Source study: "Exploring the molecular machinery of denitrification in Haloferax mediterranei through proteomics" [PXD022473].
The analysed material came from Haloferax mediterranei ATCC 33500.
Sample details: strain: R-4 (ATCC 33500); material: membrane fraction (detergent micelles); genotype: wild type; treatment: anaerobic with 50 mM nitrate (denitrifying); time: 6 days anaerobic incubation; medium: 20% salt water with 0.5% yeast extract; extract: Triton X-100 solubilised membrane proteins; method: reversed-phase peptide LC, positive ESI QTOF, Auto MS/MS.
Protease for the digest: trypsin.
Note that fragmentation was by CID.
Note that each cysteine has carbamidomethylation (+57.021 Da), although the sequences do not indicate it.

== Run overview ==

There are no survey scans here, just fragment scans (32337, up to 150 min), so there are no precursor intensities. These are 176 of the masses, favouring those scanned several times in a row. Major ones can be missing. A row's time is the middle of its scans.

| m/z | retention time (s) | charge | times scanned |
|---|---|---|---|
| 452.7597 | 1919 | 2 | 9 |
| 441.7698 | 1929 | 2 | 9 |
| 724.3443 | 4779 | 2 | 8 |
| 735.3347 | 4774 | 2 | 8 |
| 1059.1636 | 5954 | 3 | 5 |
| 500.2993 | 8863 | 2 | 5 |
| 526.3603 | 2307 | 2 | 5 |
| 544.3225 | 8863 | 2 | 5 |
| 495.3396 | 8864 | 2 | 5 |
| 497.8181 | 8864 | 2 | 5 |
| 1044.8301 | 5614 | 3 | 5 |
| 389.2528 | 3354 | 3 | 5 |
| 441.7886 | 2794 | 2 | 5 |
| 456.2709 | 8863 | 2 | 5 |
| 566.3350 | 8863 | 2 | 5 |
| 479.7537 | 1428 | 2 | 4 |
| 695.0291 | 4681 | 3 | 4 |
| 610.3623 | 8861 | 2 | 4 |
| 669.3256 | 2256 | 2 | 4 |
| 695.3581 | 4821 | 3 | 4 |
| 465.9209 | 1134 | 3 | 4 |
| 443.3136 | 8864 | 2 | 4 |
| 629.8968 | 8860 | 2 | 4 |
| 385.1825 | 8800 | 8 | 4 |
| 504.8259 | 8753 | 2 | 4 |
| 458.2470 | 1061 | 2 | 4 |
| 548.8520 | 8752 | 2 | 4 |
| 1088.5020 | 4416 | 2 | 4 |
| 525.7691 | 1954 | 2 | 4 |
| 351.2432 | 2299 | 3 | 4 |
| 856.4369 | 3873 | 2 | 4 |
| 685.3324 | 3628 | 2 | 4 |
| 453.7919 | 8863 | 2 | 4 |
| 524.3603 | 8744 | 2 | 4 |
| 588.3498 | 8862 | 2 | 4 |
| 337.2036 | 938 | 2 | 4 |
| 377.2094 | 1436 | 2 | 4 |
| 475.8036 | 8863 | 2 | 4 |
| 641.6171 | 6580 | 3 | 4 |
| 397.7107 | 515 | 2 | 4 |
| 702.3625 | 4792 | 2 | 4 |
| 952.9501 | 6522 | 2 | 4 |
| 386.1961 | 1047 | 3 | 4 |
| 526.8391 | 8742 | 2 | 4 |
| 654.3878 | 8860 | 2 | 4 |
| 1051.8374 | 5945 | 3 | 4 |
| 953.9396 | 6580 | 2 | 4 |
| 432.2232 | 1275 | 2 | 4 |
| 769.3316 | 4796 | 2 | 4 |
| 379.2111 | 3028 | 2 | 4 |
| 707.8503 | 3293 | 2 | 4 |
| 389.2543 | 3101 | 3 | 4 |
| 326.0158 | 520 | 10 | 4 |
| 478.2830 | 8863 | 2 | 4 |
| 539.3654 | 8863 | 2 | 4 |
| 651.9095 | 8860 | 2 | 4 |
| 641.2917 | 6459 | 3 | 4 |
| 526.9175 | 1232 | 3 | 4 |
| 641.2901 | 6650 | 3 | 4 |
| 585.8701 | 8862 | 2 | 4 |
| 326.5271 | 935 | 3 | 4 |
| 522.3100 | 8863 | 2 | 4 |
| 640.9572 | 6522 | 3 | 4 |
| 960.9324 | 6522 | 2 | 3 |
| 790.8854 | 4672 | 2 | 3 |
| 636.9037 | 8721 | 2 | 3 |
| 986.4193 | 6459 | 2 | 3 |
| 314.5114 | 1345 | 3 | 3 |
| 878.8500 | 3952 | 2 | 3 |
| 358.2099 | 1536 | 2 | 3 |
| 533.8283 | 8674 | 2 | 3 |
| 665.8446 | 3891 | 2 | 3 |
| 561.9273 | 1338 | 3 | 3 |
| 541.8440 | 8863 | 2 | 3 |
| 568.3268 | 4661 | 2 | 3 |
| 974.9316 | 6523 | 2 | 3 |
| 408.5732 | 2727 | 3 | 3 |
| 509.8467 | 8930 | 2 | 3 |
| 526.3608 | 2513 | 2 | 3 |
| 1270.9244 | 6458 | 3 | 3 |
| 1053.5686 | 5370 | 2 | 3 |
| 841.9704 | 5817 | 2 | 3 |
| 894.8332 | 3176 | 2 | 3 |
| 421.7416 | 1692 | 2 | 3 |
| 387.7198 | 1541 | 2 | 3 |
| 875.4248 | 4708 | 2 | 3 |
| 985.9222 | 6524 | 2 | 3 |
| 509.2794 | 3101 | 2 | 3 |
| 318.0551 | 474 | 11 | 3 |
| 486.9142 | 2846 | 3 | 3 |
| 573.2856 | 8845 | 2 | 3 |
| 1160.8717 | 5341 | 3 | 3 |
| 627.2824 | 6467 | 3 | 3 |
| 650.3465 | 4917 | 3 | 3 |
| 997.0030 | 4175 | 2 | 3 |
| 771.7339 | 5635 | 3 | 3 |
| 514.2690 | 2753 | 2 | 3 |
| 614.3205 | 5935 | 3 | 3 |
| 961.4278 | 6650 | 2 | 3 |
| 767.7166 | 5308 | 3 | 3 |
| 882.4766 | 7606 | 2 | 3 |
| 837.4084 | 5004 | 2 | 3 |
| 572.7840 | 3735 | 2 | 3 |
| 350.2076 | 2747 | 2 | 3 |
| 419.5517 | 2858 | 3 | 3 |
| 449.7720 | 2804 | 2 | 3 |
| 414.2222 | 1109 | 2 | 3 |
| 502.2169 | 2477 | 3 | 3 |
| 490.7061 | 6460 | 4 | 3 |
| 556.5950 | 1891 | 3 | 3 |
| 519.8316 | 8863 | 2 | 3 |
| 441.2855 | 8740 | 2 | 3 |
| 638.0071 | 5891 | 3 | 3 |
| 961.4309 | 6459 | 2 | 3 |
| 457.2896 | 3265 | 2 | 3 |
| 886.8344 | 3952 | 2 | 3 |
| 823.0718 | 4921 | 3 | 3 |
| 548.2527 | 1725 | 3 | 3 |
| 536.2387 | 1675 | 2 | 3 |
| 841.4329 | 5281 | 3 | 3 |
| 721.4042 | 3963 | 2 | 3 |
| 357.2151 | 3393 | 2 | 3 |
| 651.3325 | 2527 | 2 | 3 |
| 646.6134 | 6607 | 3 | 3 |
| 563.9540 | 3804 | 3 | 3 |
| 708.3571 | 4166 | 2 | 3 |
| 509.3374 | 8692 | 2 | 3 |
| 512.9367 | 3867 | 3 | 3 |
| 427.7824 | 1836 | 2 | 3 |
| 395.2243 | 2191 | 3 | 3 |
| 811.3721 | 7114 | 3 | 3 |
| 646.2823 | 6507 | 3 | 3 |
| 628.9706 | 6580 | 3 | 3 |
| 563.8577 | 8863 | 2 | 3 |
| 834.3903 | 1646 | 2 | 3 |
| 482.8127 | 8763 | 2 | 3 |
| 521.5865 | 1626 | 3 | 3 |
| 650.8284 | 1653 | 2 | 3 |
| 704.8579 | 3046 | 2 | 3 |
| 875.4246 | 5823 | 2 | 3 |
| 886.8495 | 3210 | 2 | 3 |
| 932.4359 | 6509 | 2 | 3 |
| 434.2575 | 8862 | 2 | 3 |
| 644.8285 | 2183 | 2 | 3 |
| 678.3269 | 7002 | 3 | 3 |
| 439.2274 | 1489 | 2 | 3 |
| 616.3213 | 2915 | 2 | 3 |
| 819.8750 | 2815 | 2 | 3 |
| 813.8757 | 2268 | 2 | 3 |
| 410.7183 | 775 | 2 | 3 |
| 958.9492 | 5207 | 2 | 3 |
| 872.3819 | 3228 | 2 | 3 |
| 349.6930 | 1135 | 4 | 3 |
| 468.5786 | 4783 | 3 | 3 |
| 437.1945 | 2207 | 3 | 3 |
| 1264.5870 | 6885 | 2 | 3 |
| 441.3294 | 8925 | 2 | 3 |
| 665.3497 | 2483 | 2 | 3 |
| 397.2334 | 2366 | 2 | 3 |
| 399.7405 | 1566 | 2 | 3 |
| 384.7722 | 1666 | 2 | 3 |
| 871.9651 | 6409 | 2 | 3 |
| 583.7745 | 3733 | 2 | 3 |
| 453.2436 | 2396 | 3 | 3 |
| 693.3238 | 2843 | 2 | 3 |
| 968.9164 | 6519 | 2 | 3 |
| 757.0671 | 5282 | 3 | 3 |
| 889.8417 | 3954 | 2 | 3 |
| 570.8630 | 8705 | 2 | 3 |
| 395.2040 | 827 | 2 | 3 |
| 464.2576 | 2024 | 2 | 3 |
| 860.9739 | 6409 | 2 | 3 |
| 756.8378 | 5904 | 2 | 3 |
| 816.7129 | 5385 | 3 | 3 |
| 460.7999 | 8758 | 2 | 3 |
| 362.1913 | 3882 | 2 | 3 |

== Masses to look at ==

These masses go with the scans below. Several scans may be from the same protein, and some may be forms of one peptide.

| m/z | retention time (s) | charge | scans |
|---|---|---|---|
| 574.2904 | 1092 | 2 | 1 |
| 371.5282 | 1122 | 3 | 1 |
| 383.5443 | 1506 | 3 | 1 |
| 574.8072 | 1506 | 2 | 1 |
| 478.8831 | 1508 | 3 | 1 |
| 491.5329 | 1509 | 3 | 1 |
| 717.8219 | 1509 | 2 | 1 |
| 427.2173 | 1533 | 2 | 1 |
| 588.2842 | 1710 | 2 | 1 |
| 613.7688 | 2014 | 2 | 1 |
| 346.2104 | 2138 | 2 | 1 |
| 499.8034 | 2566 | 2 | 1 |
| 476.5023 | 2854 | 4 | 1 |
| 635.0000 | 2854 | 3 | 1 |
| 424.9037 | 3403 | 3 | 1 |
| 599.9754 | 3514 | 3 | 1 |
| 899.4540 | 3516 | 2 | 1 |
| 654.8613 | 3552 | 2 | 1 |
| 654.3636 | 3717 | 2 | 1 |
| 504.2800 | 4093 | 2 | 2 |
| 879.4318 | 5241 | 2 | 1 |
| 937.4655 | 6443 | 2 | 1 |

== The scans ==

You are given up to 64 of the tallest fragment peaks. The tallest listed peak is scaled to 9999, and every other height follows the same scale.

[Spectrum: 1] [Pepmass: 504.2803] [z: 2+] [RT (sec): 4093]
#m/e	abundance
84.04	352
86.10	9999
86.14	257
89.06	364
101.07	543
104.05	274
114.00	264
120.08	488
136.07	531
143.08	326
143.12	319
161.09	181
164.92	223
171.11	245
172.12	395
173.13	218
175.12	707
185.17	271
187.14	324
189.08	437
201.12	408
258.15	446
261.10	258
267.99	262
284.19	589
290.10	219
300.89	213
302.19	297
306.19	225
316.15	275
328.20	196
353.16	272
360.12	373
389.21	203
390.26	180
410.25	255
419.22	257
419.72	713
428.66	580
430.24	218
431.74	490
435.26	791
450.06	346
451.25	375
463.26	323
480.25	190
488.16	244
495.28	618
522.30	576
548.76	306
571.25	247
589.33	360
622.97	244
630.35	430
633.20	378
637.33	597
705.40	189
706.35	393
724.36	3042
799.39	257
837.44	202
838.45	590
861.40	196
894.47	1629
Top candidate: LGISDSFLR [confident]
Source protein: Cystathionine gamma-synthase (metB2, I3R8P3)
What each peak is: 86.10 Imm-L/I; 120.08 Imm-F; 143.12 a2; 171.11 b2; 173.13 int IS-CO; 175.12 y1; 201.12 int IS; 284.19 b3; 419.22 y7^2; 435.26 y3; 495.28 parent-H2O^2; 522.30 y4; 637.33 y5; 706.35 y6-H2O; 724.36 y6; 837.44 y7; 894.47 y8

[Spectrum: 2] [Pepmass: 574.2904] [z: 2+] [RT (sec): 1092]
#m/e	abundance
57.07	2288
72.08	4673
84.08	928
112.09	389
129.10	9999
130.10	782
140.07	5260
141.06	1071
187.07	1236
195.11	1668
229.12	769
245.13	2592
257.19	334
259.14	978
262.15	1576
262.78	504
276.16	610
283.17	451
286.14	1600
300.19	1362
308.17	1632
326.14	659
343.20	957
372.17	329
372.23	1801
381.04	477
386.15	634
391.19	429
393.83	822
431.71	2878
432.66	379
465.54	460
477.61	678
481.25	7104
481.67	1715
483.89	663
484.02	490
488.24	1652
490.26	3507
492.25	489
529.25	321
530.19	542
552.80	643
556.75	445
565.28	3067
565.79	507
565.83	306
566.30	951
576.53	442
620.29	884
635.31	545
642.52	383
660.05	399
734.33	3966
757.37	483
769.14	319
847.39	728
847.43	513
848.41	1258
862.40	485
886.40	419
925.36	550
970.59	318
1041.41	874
Top candidate: ADVKDEVESR [probable]
Source protein: Large ribosomal subunit protein uL23 (rplW, I3R7Q7)
What each peak is: 72.08 Imm-V; 84.08 Imm-K-NH3; 187.07 b2; 262.15 y2; 286.14 b3; 343.20 int DVK; 391.19 y3; 431.71 y7^2; 481.25 y8^2; 490.26 y4; 529.25 b5; 565.28 parent-H2O^2; 734.33 y6; 757.37 b7; 886.40 b8

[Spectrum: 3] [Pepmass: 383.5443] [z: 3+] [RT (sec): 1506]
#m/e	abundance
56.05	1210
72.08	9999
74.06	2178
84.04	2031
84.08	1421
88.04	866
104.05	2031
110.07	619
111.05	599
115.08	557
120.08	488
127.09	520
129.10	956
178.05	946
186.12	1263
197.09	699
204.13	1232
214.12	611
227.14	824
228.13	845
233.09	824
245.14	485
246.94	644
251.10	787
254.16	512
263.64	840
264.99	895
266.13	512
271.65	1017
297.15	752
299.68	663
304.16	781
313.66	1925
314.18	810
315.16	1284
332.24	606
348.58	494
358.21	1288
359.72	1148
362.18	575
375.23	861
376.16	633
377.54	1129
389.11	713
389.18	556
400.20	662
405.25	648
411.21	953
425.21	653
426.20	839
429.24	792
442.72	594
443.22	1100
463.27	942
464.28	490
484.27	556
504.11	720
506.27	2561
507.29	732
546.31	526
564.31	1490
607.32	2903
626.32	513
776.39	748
Top candidate: VNTQVTMK[Carbamyl]GK [probable]
Source protein: Large ribosomal subunit protein uL23 (rplW, I3R7Q7)
What each peak is: 72.08 Imm-V; 74.06 y1^2; 84.04 Imm-Q-NH3; 84.08 Imm-K-NH3; 104.05 Imm-M; 129.10 y1-H2O; 186.12 a2; 197.09 b2-NH3; 204.13 y2; 214.12 b2; 228.13 int QV; 233.09 int TM; 297.15 b3-H2O; 304.16 y5^2; 315.16 b3; 358.21 y3-NH3; 375.23 y3; 377.54 parent-H2O^3; 425.21 b4-H2O; 426.20 b4-NH3; 443.22 b4; 506.27 y4; 607.32 y5; 626.32 b6-NH3

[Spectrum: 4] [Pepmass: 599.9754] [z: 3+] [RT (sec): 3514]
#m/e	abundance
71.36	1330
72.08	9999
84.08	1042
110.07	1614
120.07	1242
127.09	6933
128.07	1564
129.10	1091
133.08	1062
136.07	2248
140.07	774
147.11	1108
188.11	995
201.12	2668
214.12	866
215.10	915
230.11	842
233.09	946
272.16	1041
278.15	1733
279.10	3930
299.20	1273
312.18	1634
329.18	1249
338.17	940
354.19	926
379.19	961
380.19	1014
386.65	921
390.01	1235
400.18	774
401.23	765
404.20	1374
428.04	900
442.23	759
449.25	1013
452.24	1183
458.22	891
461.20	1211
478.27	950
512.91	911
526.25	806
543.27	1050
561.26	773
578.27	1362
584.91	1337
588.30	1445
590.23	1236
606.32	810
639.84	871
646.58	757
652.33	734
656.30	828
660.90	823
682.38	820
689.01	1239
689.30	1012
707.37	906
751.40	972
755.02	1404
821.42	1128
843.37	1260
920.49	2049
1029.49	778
Top candidate: YDVTVEK[Carbamyl]VNTQVTMK [probable]
Source protein: Large ribosomal subunit protein uL23 (rplW, I3R7Q7)
What each peak is: 72.08 Imm-V; 129.10 y1-H2O; 136.07 Imm-Y; 147.11 y1; 278.15 y2; 279.10 b2; 329.18 int TQV; 354.19 y6^2; 379.19 y3; 452.24 y8-NH3^2; 461.20 b4-H2O; 478.27 y4; 606.32 y5; 689.30 b6-H2O; 707.37 y6; 751.40 y13-H2O^2; 821.42 y7; 920.49 y8

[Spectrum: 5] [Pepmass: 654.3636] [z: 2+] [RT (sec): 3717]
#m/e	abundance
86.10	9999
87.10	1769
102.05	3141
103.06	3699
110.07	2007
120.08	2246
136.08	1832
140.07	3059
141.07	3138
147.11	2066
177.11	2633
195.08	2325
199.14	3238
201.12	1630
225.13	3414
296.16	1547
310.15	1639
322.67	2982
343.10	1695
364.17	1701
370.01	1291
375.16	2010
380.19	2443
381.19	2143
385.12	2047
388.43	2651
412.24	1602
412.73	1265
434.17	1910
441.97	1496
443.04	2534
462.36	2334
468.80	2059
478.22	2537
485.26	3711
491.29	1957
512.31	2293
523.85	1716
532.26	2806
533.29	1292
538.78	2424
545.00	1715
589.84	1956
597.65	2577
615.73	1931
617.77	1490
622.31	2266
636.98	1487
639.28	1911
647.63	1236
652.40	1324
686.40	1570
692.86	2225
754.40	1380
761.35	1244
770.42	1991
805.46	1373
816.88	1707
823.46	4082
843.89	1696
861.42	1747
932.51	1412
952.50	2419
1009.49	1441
Top candidate: [Acetyl]-SIIEHPLVTEK [confident]
Source protein: Large ribosomal subunit protein uL23 (rplW, I3R7Q7)
What each peak is: 86.10 Imm-L/I; 87.10 Imm-L/I M+1; 102.05 a1; 110.07 Imm-H; 147.11 y1; 412.24 y7^2; 485.26 b4; 533.29 y9^2; 589.84 y10^2; 622.31 b5; 686.40 y6; 805.46 y7-H2O; 823.46 y7; 952.50 y8

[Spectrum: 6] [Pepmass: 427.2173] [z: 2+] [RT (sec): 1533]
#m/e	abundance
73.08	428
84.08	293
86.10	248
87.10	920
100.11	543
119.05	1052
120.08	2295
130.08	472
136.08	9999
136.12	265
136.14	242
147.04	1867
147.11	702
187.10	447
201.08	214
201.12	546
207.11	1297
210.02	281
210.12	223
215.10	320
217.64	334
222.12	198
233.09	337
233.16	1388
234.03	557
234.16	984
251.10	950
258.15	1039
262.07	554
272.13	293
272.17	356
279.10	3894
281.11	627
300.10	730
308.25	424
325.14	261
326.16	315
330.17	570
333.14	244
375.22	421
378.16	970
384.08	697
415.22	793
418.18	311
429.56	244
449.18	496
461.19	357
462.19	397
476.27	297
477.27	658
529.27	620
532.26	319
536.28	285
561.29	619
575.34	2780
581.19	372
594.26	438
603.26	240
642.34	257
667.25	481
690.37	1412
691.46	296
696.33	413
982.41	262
Top candidate: YDVTVEK [confident]
Source protein: Large ribosomal subunit protein uL23 (rplW, I3R7Q7)
What each peak is: 136.08 Imm-Y; 147.11 y1; 215.10 int DV; 251.10 a2; 258.15 y2-H2O; 279.10 b2; 330.17 int TVE; 375.22 y3; 378.16 b3; 415.22 int DVTV; 476.27 y4; 575.34 y5; 690.37 y6

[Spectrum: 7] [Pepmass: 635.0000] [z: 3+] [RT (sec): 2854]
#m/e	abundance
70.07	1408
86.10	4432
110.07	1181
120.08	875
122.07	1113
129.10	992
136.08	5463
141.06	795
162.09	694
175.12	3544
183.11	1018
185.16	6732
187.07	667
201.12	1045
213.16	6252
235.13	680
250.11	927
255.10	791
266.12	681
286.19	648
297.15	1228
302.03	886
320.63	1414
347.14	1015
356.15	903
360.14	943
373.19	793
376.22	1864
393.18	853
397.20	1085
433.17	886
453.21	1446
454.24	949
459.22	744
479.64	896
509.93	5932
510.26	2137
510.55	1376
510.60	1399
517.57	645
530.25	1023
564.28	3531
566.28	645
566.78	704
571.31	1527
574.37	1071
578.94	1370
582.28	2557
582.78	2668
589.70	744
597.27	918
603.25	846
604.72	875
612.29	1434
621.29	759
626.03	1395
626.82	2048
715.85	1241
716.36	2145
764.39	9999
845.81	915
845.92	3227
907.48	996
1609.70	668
Top candidate: VLYPGLESHPQHDLAAR [probable]
Source protein: Cystathionine gamma-synthase (metB2, I3R8P3)
What each peak is: 70.07 Imm-P; 86.10 Imm-L/I; 110.07 Imm-H; 136.08 Imm-Y; 175.12 y1; 185.16 a2; 213.16 b2; 266.12 int QH; 376.22 b3; 397.20 y7-NH3^2; 454.24 y8^2; 509.93 y14^3; 564.28 y15^3; 566.28 y10^2; 566.78 y10^2 M+1; 715.85 y13^2; 764.39 y14^2; 845.92 y15^2; 907.48 y8

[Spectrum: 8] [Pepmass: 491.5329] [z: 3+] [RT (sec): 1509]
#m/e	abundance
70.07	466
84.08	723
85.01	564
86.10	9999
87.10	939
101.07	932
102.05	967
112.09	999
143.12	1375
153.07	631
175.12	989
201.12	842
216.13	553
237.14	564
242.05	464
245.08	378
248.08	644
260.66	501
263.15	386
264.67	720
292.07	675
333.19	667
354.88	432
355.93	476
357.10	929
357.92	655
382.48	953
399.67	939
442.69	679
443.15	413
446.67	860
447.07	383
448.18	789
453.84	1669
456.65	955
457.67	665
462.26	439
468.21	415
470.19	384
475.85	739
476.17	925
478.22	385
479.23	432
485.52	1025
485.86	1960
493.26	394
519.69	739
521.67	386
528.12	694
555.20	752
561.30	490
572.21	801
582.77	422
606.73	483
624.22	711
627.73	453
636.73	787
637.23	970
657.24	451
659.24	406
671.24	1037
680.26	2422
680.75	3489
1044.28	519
Top candidate: LSEDDDAQEVASR with a calcium ion in place of two protons (+37.947 Da) (unlocalised) [possible]
Source protein: Large ribosomal subunit protein uL23 (rplW, I3R7Q7), if the peptide is right
What each peak is: 86.10 Imm-L/I; 87.10 Imm-L/I M+1; 102.05 Imm-E; 201.12 b2; 333.19 y3; 485.52 parent-H2O^3; 485.86 parent-NH3^3; 561.30 y5; 572.21 y10^2; 627.73 y11-H2O^2; 636.73 y11^2; 671.24 y12-H2O^2; 680.26 y12^2

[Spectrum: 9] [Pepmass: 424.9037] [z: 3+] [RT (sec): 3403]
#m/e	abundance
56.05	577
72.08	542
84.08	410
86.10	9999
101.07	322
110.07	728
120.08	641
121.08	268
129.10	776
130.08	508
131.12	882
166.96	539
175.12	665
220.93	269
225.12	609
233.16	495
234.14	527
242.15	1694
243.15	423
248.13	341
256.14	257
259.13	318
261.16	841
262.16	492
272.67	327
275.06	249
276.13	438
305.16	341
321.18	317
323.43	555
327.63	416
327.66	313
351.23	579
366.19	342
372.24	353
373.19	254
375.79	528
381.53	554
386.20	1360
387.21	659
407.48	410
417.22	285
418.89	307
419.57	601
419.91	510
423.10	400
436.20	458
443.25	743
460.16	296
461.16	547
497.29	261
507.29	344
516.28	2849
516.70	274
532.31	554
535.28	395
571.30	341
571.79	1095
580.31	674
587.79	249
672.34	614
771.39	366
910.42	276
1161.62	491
Top candidate: LQFIVHVDSSK [confident]
Source protein: Large ribosomal subunit protein uL23 (rplW, I3R7Q7)
What each peak is: 72.08 Imm-V; 86.10 Imm-L/I; 101.07 Imm-Q; 120.08 Imm-F; 129.10 y1-H2O; 225.12 b2-NH3; 233.16 int FI-CO; 234.14 y2; 242.15 b2; 261.16 int FI; 276.13 int QF; 321.18 y3; 327.66 y6-H2O^2; 386.20 y7^2; 418.89 parent-H2O^3; 436.20 y4; 516.28 y9^2; 535.28 y5; 571.30 y10-H2O^2; 571.79 y10-NH3^2; 580.31 y10^2; 672.34 y6; 771.39 y7

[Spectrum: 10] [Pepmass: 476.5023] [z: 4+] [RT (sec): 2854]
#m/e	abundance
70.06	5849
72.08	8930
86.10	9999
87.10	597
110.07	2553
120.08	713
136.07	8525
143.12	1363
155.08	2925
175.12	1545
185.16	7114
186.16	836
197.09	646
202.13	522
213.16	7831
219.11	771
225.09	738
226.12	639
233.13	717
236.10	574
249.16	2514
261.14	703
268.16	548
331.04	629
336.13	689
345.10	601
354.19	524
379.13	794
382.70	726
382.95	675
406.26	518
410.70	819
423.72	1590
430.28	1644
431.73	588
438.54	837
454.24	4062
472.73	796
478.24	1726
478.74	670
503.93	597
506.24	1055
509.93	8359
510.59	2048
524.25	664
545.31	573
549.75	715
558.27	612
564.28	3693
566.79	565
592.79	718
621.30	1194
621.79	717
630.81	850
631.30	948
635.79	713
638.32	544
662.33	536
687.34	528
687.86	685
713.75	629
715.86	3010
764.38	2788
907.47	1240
Same neutral mass as scan 7, at another charge and at about the same time. Recurring here: that scan's b2, y1, y8, y8^2, y13^2, y14^2, y14^3 and y15^3.
Top candidate: VLYPGLESHPQHDLAAR [confident]
Source protein: Cystathionine gamma-synthase (metB2, I3R8P3)
What each peak is: 70.06 Imm-P; 72.08 Imm-V; 86.10 Imm-L/I; 110.07 Imm-H; 136.07 Imm-Y; 155.08 int PG; 175.12 y1; 185.16 a2; 213.16 b2; 268.16 int PGL; 430.28 y4; 454.24 y8^2; 509.93 y14^3; 545.31 y5; 564.28 y15^3; 621.30 int PGLESH; 630.81 y11^2; 687.34 y12^2; 715.86 y13^2; 764.38 y14^2; 907.47 y8

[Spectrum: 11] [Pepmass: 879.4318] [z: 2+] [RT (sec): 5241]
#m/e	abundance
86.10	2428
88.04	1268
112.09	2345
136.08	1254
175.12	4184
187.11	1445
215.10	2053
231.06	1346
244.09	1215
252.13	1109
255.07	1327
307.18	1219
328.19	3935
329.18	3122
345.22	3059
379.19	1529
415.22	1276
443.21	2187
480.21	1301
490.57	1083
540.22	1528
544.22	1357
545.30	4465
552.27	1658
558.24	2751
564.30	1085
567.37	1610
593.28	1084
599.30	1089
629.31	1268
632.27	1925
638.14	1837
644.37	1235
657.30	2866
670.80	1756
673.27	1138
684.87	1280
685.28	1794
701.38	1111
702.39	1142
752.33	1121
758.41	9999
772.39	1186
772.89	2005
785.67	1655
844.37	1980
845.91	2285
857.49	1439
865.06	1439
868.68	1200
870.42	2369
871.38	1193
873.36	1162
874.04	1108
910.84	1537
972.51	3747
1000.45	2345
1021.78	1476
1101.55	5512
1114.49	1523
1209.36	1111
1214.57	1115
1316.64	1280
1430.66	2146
Top candidate: DVLDDVEDVGGVAEGLR [confident]
Source protein: SDR family oxidoreductase (sdr, I3R7M2)
What each peak is: 86.10 Imm-L/I; 112.09 Imm-R-NH3; 175.12 y1; 187.11 a2; 215.10 b2; 231.06 int DD; 328.19 b3; 345.22 y3; 415.22 a4; 443.21 b4; 545.30 y5; 558.24 b5; 629.31 a6; 644.37 y6; 657.30 b6; 758.41 y8; 772.39 y15^2; 772.89 y15^2 M+1; 857.49 y9; 870.42 parent-H2O^2; 972.51 y10; 1000.45 b9; 1101.55 y11; 1114.49 b11; 1430.66 y14

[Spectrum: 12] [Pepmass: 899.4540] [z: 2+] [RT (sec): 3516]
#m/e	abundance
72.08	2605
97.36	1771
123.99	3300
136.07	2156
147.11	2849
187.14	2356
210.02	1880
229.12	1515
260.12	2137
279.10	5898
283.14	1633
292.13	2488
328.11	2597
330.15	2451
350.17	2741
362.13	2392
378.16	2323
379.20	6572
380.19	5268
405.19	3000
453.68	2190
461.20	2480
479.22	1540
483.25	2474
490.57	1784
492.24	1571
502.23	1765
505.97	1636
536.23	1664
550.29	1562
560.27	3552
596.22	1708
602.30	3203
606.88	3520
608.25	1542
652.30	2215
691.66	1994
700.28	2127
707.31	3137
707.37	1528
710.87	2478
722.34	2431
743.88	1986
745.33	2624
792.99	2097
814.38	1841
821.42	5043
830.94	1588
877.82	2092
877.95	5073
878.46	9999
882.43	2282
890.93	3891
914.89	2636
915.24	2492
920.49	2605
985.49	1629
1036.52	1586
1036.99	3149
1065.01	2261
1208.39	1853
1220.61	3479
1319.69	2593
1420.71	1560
Same neutral mass as scan 4, at another charge and at about the same time. Shared peaks include scan 4's b2, y1, y3, y6, y7 and y8.
Top candidate: YDVTVEK[Carbamyl]VNTQVTMK [probable]
Source protein: Large ribosomal subunit protein uL23 (rplW, I3R7Q7)
What each peak is: 72.08 Imm-V; 147.11 y1; 279.10 b2; 350.17 a3; 378.16 b3; 379.20 y3; 461.20 b4-H2O; 479.22 b4; 560.27 b5-H2O; 602.30 y10-NH3^2; 652.30 b11-NH3^2; 707.31 b6; 707.37 y6; 710.87 y12^2; 821.42 y7; 890.93 parent-NH3^2; 920.49 y8; 1220.61 y10; 1319.69 y11

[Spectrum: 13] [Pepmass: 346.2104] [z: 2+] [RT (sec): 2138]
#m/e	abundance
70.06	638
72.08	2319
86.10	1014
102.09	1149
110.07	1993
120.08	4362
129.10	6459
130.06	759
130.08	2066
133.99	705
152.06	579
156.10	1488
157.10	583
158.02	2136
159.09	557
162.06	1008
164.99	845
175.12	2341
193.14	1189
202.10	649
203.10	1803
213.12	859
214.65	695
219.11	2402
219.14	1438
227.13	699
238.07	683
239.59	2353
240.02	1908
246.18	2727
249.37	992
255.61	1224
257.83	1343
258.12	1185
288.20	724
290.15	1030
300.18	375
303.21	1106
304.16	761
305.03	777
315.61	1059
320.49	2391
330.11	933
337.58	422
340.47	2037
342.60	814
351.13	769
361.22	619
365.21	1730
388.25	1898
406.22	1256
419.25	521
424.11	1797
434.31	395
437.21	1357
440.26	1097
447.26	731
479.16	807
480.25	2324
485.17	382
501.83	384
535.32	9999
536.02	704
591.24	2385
Top candidate: GVFAAVK [likely]
Source protein: SDR family oxidoreductase (sdr, I3R7M2), if the peptide is right
What each peak is: 72.08 Imm-V; 120.08 Imm-F; 129.10 a2; 157.10 b2; 246.18 y2; 290.15 int FAA; 388.25 y4; 535.32 y5

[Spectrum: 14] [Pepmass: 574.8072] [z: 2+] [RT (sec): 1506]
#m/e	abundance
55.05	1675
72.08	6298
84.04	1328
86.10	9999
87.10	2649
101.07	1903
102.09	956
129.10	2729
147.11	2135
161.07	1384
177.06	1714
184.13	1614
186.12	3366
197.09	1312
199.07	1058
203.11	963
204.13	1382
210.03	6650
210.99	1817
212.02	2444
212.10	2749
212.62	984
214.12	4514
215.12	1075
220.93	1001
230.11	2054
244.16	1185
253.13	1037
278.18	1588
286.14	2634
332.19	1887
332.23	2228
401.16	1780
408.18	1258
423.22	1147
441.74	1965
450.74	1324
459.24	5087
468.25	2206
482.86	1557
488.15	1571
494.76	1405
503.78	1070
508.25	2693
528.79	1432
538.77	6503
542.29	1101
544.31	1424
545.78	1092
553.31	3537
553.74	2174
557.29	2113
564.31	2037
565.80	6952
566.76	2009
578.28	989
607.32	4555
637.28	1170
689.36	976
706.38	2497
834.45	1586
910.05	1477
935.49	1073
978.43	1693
Top candidate: VNTQVTMK[Carbamyl]GK [likely]
Source protein: Large ribosomal subunit protein uL23 (rplW, I3R7Q7), if the peptide is right
What each peak is: 72.08 Imm-V; 101.07 Imm-Q; 129.10 y1-H2O; 147.11 y1; 186.12 a2; 214.12 b2; 459.24 y8-H2O^2; 468.25 y8^2; 542.29 b5; 565.80 parent-H2O^2; 607.32 y5; 689.36 y6-NH3; 706.38 y6; 834.45 y7; 935.49 y8

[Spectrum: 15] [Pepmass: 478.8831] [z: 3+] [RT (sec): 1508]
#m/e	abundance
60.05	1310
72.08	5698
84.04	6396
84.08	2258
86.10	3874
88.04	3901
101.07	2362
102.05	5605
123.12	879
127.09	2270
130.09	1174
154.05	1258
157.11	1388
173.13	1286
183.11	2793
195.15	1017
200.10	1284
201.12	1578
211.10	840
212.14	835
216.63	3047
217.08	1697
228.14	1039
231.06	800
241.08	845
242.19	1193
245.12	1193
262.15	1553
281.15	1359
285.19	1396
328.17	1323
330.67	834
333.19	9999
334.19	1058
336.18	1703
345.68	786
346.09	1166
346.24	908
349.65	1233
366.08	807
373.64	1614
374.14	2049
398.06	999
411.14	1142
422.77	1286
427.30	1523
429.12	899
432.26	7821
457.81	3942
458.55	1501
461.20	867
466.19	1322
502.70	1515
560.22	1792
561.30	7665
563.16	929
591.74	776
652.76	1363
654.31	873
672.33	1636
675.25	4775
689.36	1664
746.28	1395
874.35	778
Top candidate: LSEDDDAQEVASR [confident]
Source protein: Large ribosomal subunit protein uL23 (rplW, I3R7Q7)
What each peak is: 72.08 Imm-V; 84.04 Imm-E-H2O; 86.10 Imm-L/I; 88.04 Imm-D; 101.07 Imm-Q; 102.05 Imm-E; 157.11 y1-H2O; 173.13 a2; 183.11 b2-H2O; 200.10 int AQ; 201.12 b2; 216.63 y4^2; 217.08 int SE; 231.06 int DD; 245.12 y2-NH3; 262.15 y2; 333.19 y3; 336.18 y6-H2O^2; 346.09 int DDD; 432.26 y4; 560.22 b5; 561.30 y5; 652.76 y12-NH3^2; 672.33 y6-NH3; 675.25 b6; 689.36 y6; 746.28 b7; 874.35 b8

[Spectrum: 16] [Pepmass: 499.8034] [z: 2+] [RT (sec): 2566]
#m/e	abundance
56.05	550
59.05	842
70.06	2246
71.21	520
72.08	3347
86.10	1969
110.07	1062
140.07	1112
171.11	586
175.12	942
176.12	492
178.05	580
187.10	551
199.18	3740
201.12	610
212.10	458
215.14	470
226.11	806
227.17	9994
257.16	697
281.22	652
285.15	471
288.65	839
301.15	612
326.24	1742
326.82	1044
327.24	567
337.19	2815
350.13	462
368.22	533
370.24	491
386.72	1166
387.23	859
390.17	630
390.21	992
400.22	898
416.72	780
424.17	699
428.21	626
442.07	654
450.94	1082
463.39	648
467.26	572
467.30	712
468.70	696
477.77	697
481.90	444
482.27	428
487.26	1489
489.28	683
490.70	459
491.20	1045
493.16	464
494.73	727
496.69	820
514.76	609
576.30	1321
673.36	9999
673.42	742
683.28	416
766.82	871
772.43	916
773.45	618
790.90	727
Top candidate: ILVPSGSVAR [possible]
Source protein: SDR family oxidoreductase (sdr, I3R7M2), if the peptide is right
What each peak is: 70.06 Imm-P; 72.08 Imm-V; 86.10 Imm-L/I; 171.11 int VA; 175.12 y1; 199.18 a2; 227.17 b2; 288.65 y6^2; 326.24 b3; 337.19 y7^2; 386.72 y8^2; 489.28 y5; 576.30 y6; 673.36 y7; 772.43 y8

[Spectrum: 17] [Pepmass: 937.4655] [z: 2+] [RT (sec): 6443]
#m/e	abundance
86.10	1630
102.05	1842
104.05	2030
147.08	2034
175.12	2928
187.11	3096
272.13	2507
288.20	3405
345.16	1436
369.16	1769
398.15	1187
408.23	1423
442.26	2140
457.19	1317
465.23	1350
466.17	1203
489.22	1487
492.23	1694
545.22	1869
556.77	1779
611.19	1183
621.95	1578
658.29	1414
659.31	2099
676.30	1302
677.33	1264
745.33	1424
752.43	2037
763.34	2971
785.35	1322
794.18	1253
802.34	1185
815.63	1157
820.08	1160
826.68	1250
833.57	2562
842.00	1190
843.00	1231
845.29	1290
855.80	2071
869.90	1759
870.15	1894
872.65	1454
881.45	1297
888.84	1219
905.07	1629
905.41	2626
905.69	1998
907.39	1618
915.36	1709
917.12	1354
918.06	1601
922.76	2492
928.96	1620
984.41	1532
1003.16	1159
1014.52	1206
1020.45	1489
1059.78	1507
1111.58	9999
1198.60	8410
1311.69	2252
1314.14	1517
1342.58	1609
Top candidate: VGMGSMLSPFDSYLTLR [probable]
Source protein: Cystathionine gamma-synthase (metB2, I3R8P3)
What each peak is: 86.10 Imm-L/I; 104.05 Imm-M; 175.12 y1; 288.20 y2; 345.16 b4; 465.23 int SYLT; 545.22 b6-H2O; 658.29 b7-H2O; 676.30 b7; 745.33 b8-H2O; 752.43 y6; 763.34 b8; 928.96 parent-NH3^2; 1014.52 y8; 1111.58 y9; 1198.60 y10; 1311.69 y11

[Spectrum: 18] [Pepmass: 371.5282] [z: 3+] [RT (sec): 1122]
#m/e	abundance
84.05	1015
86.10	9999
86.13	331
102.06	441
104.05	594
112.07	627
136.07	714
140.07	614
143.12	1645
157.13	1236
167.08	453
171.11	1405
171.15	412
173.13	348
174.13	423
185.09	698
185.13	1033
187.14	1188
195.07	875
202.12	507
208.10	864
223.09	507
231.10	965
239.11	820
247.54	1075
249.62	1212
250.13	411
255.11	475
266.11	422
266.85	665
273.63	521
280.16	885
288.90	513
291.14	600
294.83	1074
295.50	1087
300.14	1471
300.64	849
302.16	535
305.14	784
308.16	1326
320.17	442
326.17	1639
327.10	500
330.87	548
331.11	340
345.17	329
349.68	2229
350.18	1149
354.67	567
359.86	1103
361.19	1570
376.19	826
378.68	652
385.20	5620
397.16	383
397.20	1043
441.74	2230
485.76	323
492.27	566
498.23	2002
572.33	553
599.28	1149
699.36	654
Top candidate: ETLAVTHGER [confident]
Source protein: Cystathionine gamma-synthase (metB2, I3R8P3)
What each peak is: 84.05 Imm-E-H2O; 86.10 Imm-L/I; 102.06 a1; 143.12 int AV-CO; 157.13 int LA-CO; 171.11 int AV; 185.13 int LA; 249.62 y4^2; 291.14 y5-H2O^2; 300.14 y5^2; 326.17 b3-H2O; 349.68 y6^2; 361.19 y3; 376.19 y7-H2O^2; 385.20 y7^2; 397.20 b4-H2O; 441.74 y8^2; 492.27 y9^2; 498.23 y4; 599.28 y5

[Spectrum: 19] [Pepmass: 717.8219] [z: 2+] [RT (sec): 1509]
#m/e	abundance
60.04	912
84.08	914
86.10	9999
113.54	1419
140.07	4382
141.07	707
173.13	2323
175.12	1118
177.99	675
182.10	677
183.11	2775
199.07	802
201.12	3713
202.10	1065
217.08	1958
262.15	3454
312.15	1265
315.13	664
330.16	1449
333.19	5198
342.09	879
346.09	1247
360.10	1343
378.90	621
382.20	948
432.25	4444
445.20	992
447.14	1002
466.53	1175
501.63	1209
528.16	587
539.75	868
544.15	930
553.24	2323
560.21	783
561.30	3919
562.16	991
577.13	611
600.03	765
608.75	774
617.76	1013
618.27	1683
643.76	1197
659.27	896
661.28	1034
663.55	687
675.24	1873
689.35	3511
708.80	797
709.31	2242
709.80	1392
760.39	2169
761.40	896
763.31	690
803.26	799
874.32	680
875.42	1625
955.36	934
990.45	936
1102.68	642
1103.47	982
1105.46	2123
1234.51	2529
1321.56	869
The same neutral mass as scan 15, at another charge and at about the same time. Shared peaks include that scan's b2, b6, y2, y3, y4, y5 and y6.
Top candidate: LSEDDDAQEVASR [confident]
Source protein: Large ribosomal subunit protein uL23 (rplW, I3R7Q7)
What each peak is: 60.04 Imm-S; 86.10 Imm-L/I; 173.13 a2; 175.12 y1; 183.11 b2-H2O; 201.12 b2; 262.15 y2; 312.15 b3-H2O; 315.13 int DAQ; 330.16 b3; 333.19 y3; 342.09 int EDD-H2O; 346.09 int DDD; 360.10 int EDD; 432.25 y4; 445.20 b4; 553.24 y10^2; 561.30 y5; 608.75 y11-H2O^2; 617.76 y11^2; 661.28 y12^2; 675.24 b6; 689.35 y6; 709.31 parent-NH3^2; 760.39 y7; 875.42 y8; 990.45 y9; 1105.46 y10; 1234.51 y11; 1321.56 y12

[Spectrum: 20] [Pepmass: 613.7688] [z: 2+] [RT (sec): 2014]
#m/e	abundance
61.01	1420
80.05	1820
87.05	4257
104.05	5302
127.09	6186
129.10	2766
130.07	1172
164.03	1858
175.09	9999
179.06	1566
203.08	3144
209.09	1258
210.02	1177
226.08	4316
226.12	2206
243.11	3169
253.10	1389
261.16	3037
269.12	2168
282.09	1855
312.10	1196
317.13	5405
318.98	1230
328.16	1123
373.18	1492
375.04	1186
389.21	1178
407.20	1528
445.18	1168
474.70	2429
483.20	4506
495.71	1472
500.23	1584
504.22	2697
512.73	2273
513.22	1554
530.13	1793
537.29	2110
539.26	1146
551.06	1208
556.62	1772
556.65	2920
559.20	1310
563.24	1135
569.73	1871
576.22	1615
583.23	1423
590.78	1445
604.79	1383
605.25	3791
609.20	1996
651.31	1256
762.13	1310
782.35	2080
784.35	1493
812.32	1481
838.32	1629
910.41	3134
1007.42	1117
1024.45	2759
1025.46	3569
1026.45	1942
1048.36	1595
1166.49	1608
Top candidate: AMNQMDFQNK [confident]
Source protein: Large ribosomal subunit protein uL23 (rplW, I3R7Q7)
What each peak is: 87.05 Imm-N; 104.05 Imm-M; 129.10 y1-H2O; 175.09 a2; 203.08 b2; 261.16 y2; 317.13 b3; 389.21 y3; 445.18 b4; 504.22 y8-NH3^2; 512.73 y8^2; 559.20 b5-NH3; 576.22 b5; 605.25 parent-NH3^2; 651.31 y5; 782.35 y6; 838.32 b7; 910.41 y7; 1007.42 y8-NH3; 1024.45 y8

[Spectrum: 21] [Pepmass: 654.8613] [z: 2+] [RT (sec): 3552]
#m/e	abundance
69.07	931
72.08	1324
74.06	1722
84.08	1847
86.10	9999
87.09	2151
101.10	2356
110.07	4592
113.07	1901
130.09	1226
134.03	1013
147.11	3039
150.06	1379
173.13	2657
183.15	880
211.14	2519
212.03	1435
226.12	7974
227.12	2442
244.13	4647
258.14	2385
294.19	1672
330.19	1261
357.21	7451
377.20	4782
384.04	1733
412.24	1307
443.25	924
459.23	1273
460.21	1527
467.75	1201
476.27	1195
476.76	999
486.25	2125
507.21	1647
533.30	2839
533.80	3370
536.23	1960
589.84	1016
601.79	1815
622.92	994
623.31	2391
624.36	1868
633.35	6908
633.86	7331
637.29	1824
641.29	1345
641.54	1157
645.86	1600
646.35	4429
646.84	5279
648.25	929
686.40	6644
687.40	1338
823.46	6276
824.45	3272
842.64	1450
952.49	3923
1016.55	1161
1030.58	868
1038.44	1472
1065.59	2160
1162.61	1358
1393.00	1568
Relative to scan 5, this peptide measures about 1.00 Da heavier. Recurring here: scan 5's y1, y6, y7, y7^2, y8 and y10^2. Moved by the same mass: scan 5's b4 to 486.25, b5 to 623.31.
Top candidate: [Carbamyl]-SIIEHPLVTEK [probable]
Source protein: Large ribosomal subunit protein uL23 (rplW, I3R7Q7)
What each peak is: 72.08 Imm-V; 74.06 Imm-T; 84.08 Imm-K-NH3; 86.10 Imm-L/I; 110.07 Imm-H; 130.09 y1-NH3; 147.11 y1; 183.15 int PL-CO; 211.14 int PL; 226.12 b2-H2O; 244.13 b2; 258.14 y2-H2O; 357.21 b3; 377.20 y3; 412.24 y7^2; 467.75 y8-H2O^2; 476.27 y4; 476.76 y8^2; 486.25 b4; 533.30 y9^2; 533.80 y9^2 M+1; 589.84 y10^2; 623.31 b5; 645.86 parent-H2O^2; 646.35 parent-NH3^2; 646.84 parent-NH3^2 M+1; 686.40 y6; 823.46 y7; 952.49 y8; 1065.59 y9; 1162.61 b10

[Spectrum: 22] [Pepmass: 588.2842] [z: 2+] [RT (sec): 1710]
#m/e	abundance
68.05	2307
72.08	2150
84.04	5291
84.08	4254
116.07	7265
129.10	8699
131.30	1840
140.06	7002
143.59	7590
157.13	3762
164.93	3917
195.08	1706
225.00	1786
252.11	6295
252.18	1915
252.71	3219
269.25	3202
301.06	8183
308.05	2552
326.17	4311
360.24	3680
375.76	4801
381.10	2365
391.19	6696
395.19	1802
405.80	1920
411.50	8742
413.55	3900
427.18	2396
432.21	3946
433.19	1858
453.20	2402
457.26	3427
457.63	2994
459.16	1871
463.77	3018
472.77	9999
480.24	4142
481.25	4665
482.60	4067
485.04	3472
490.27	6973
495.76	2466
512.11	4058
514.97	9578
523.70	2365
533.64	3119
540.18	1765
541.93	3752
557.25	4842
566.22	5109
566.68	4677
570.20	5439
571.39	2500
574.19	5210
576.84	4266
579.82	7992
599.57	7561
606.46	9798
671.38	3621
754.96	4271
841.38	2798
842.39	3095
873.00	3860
Top candidate: unidentified

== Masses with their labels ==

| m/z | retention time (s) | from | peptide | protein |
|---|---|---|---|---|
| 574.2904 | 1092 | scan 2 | ADVKDEVESR | rplW |
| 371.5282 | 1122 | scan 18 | ETLAVTHGER | metB2 |
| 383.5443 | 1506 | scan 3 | VNTQVTMK[Carbamyl]GK | rplW |
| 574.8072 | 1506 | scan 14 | VNTQVTMK[Carbamyl]GK (uncertain) | rplW, if the peptide is right |
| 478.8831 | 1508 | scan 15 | LSEDDDAQEVASR | rplW |
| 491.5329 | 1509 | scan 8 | LSEDDDAQEVASR, carrying a calcium ion in place of two protons (+37.947 Da) at an undetermined site (only a guess) | rplW, if the peptide is right |
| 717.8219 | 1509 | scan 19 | LSEDDDAQEVASR | rplW |
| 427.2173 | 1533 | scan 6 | YDVTVEK | rplW |
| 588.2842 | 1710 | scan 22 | no label | - |
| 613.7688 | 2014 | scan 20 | AMNQMDFQNK | rplW |
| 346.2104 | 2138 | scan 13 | GVFAAVK (uncertain) | sdr, if the peptide is right |
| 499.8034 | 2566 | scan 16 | ILVPSGSVAR (uncertain) | sdr, if the peptide is right |
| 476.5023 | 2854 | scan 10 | VLYPGLESHPQHDLAAR | metB2 |
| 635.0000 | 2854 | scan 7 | VLYPGLESHPQHDLAAR | metB2 |
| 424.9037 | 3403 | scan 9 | LQFIVHVDSSK | rplW |
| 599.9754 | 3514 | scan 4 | YDVTVEK[Carbamyl]VNTQVTMK | rplW |
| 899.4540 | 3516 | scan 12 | YDVTVEK[Carbamyl]VNTQVTMK | rplW |
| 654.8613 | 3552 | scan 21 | [Carbamyl]-SIIEHPLVTEK | rplW |
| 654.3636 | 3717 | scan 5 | [Acetyl]-SIIEHPLVTEK | rplW |
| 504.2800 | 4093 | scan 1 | LGISDSFLR | metB2 |
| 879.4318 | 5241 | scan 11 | DVLDDVEDVGGVAEGLR | sdr |
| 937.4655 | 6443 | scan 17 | VGMGSMLSPFDSYLTLR | metB2 |

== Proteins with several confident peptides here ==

- Scans 1, 7, 10, 17 and 18: 4 peptides of Cystathionine gamma-synthase (metB2, I3R8P3). These scans cover residues 9-18, 245-261, 293-309 and 371-379 of its 401 residues.
- Scans 2, 3, 4, 5, 6, 9, 12, 15, 19, 20 and 21: 8 peptides of Large ribosomal subunit protein uL23 (rplW, I3R7Q7). These scans cover residues 2-60 and 67-79 of its 83 residues. Scans 8 and 14 may belong here too.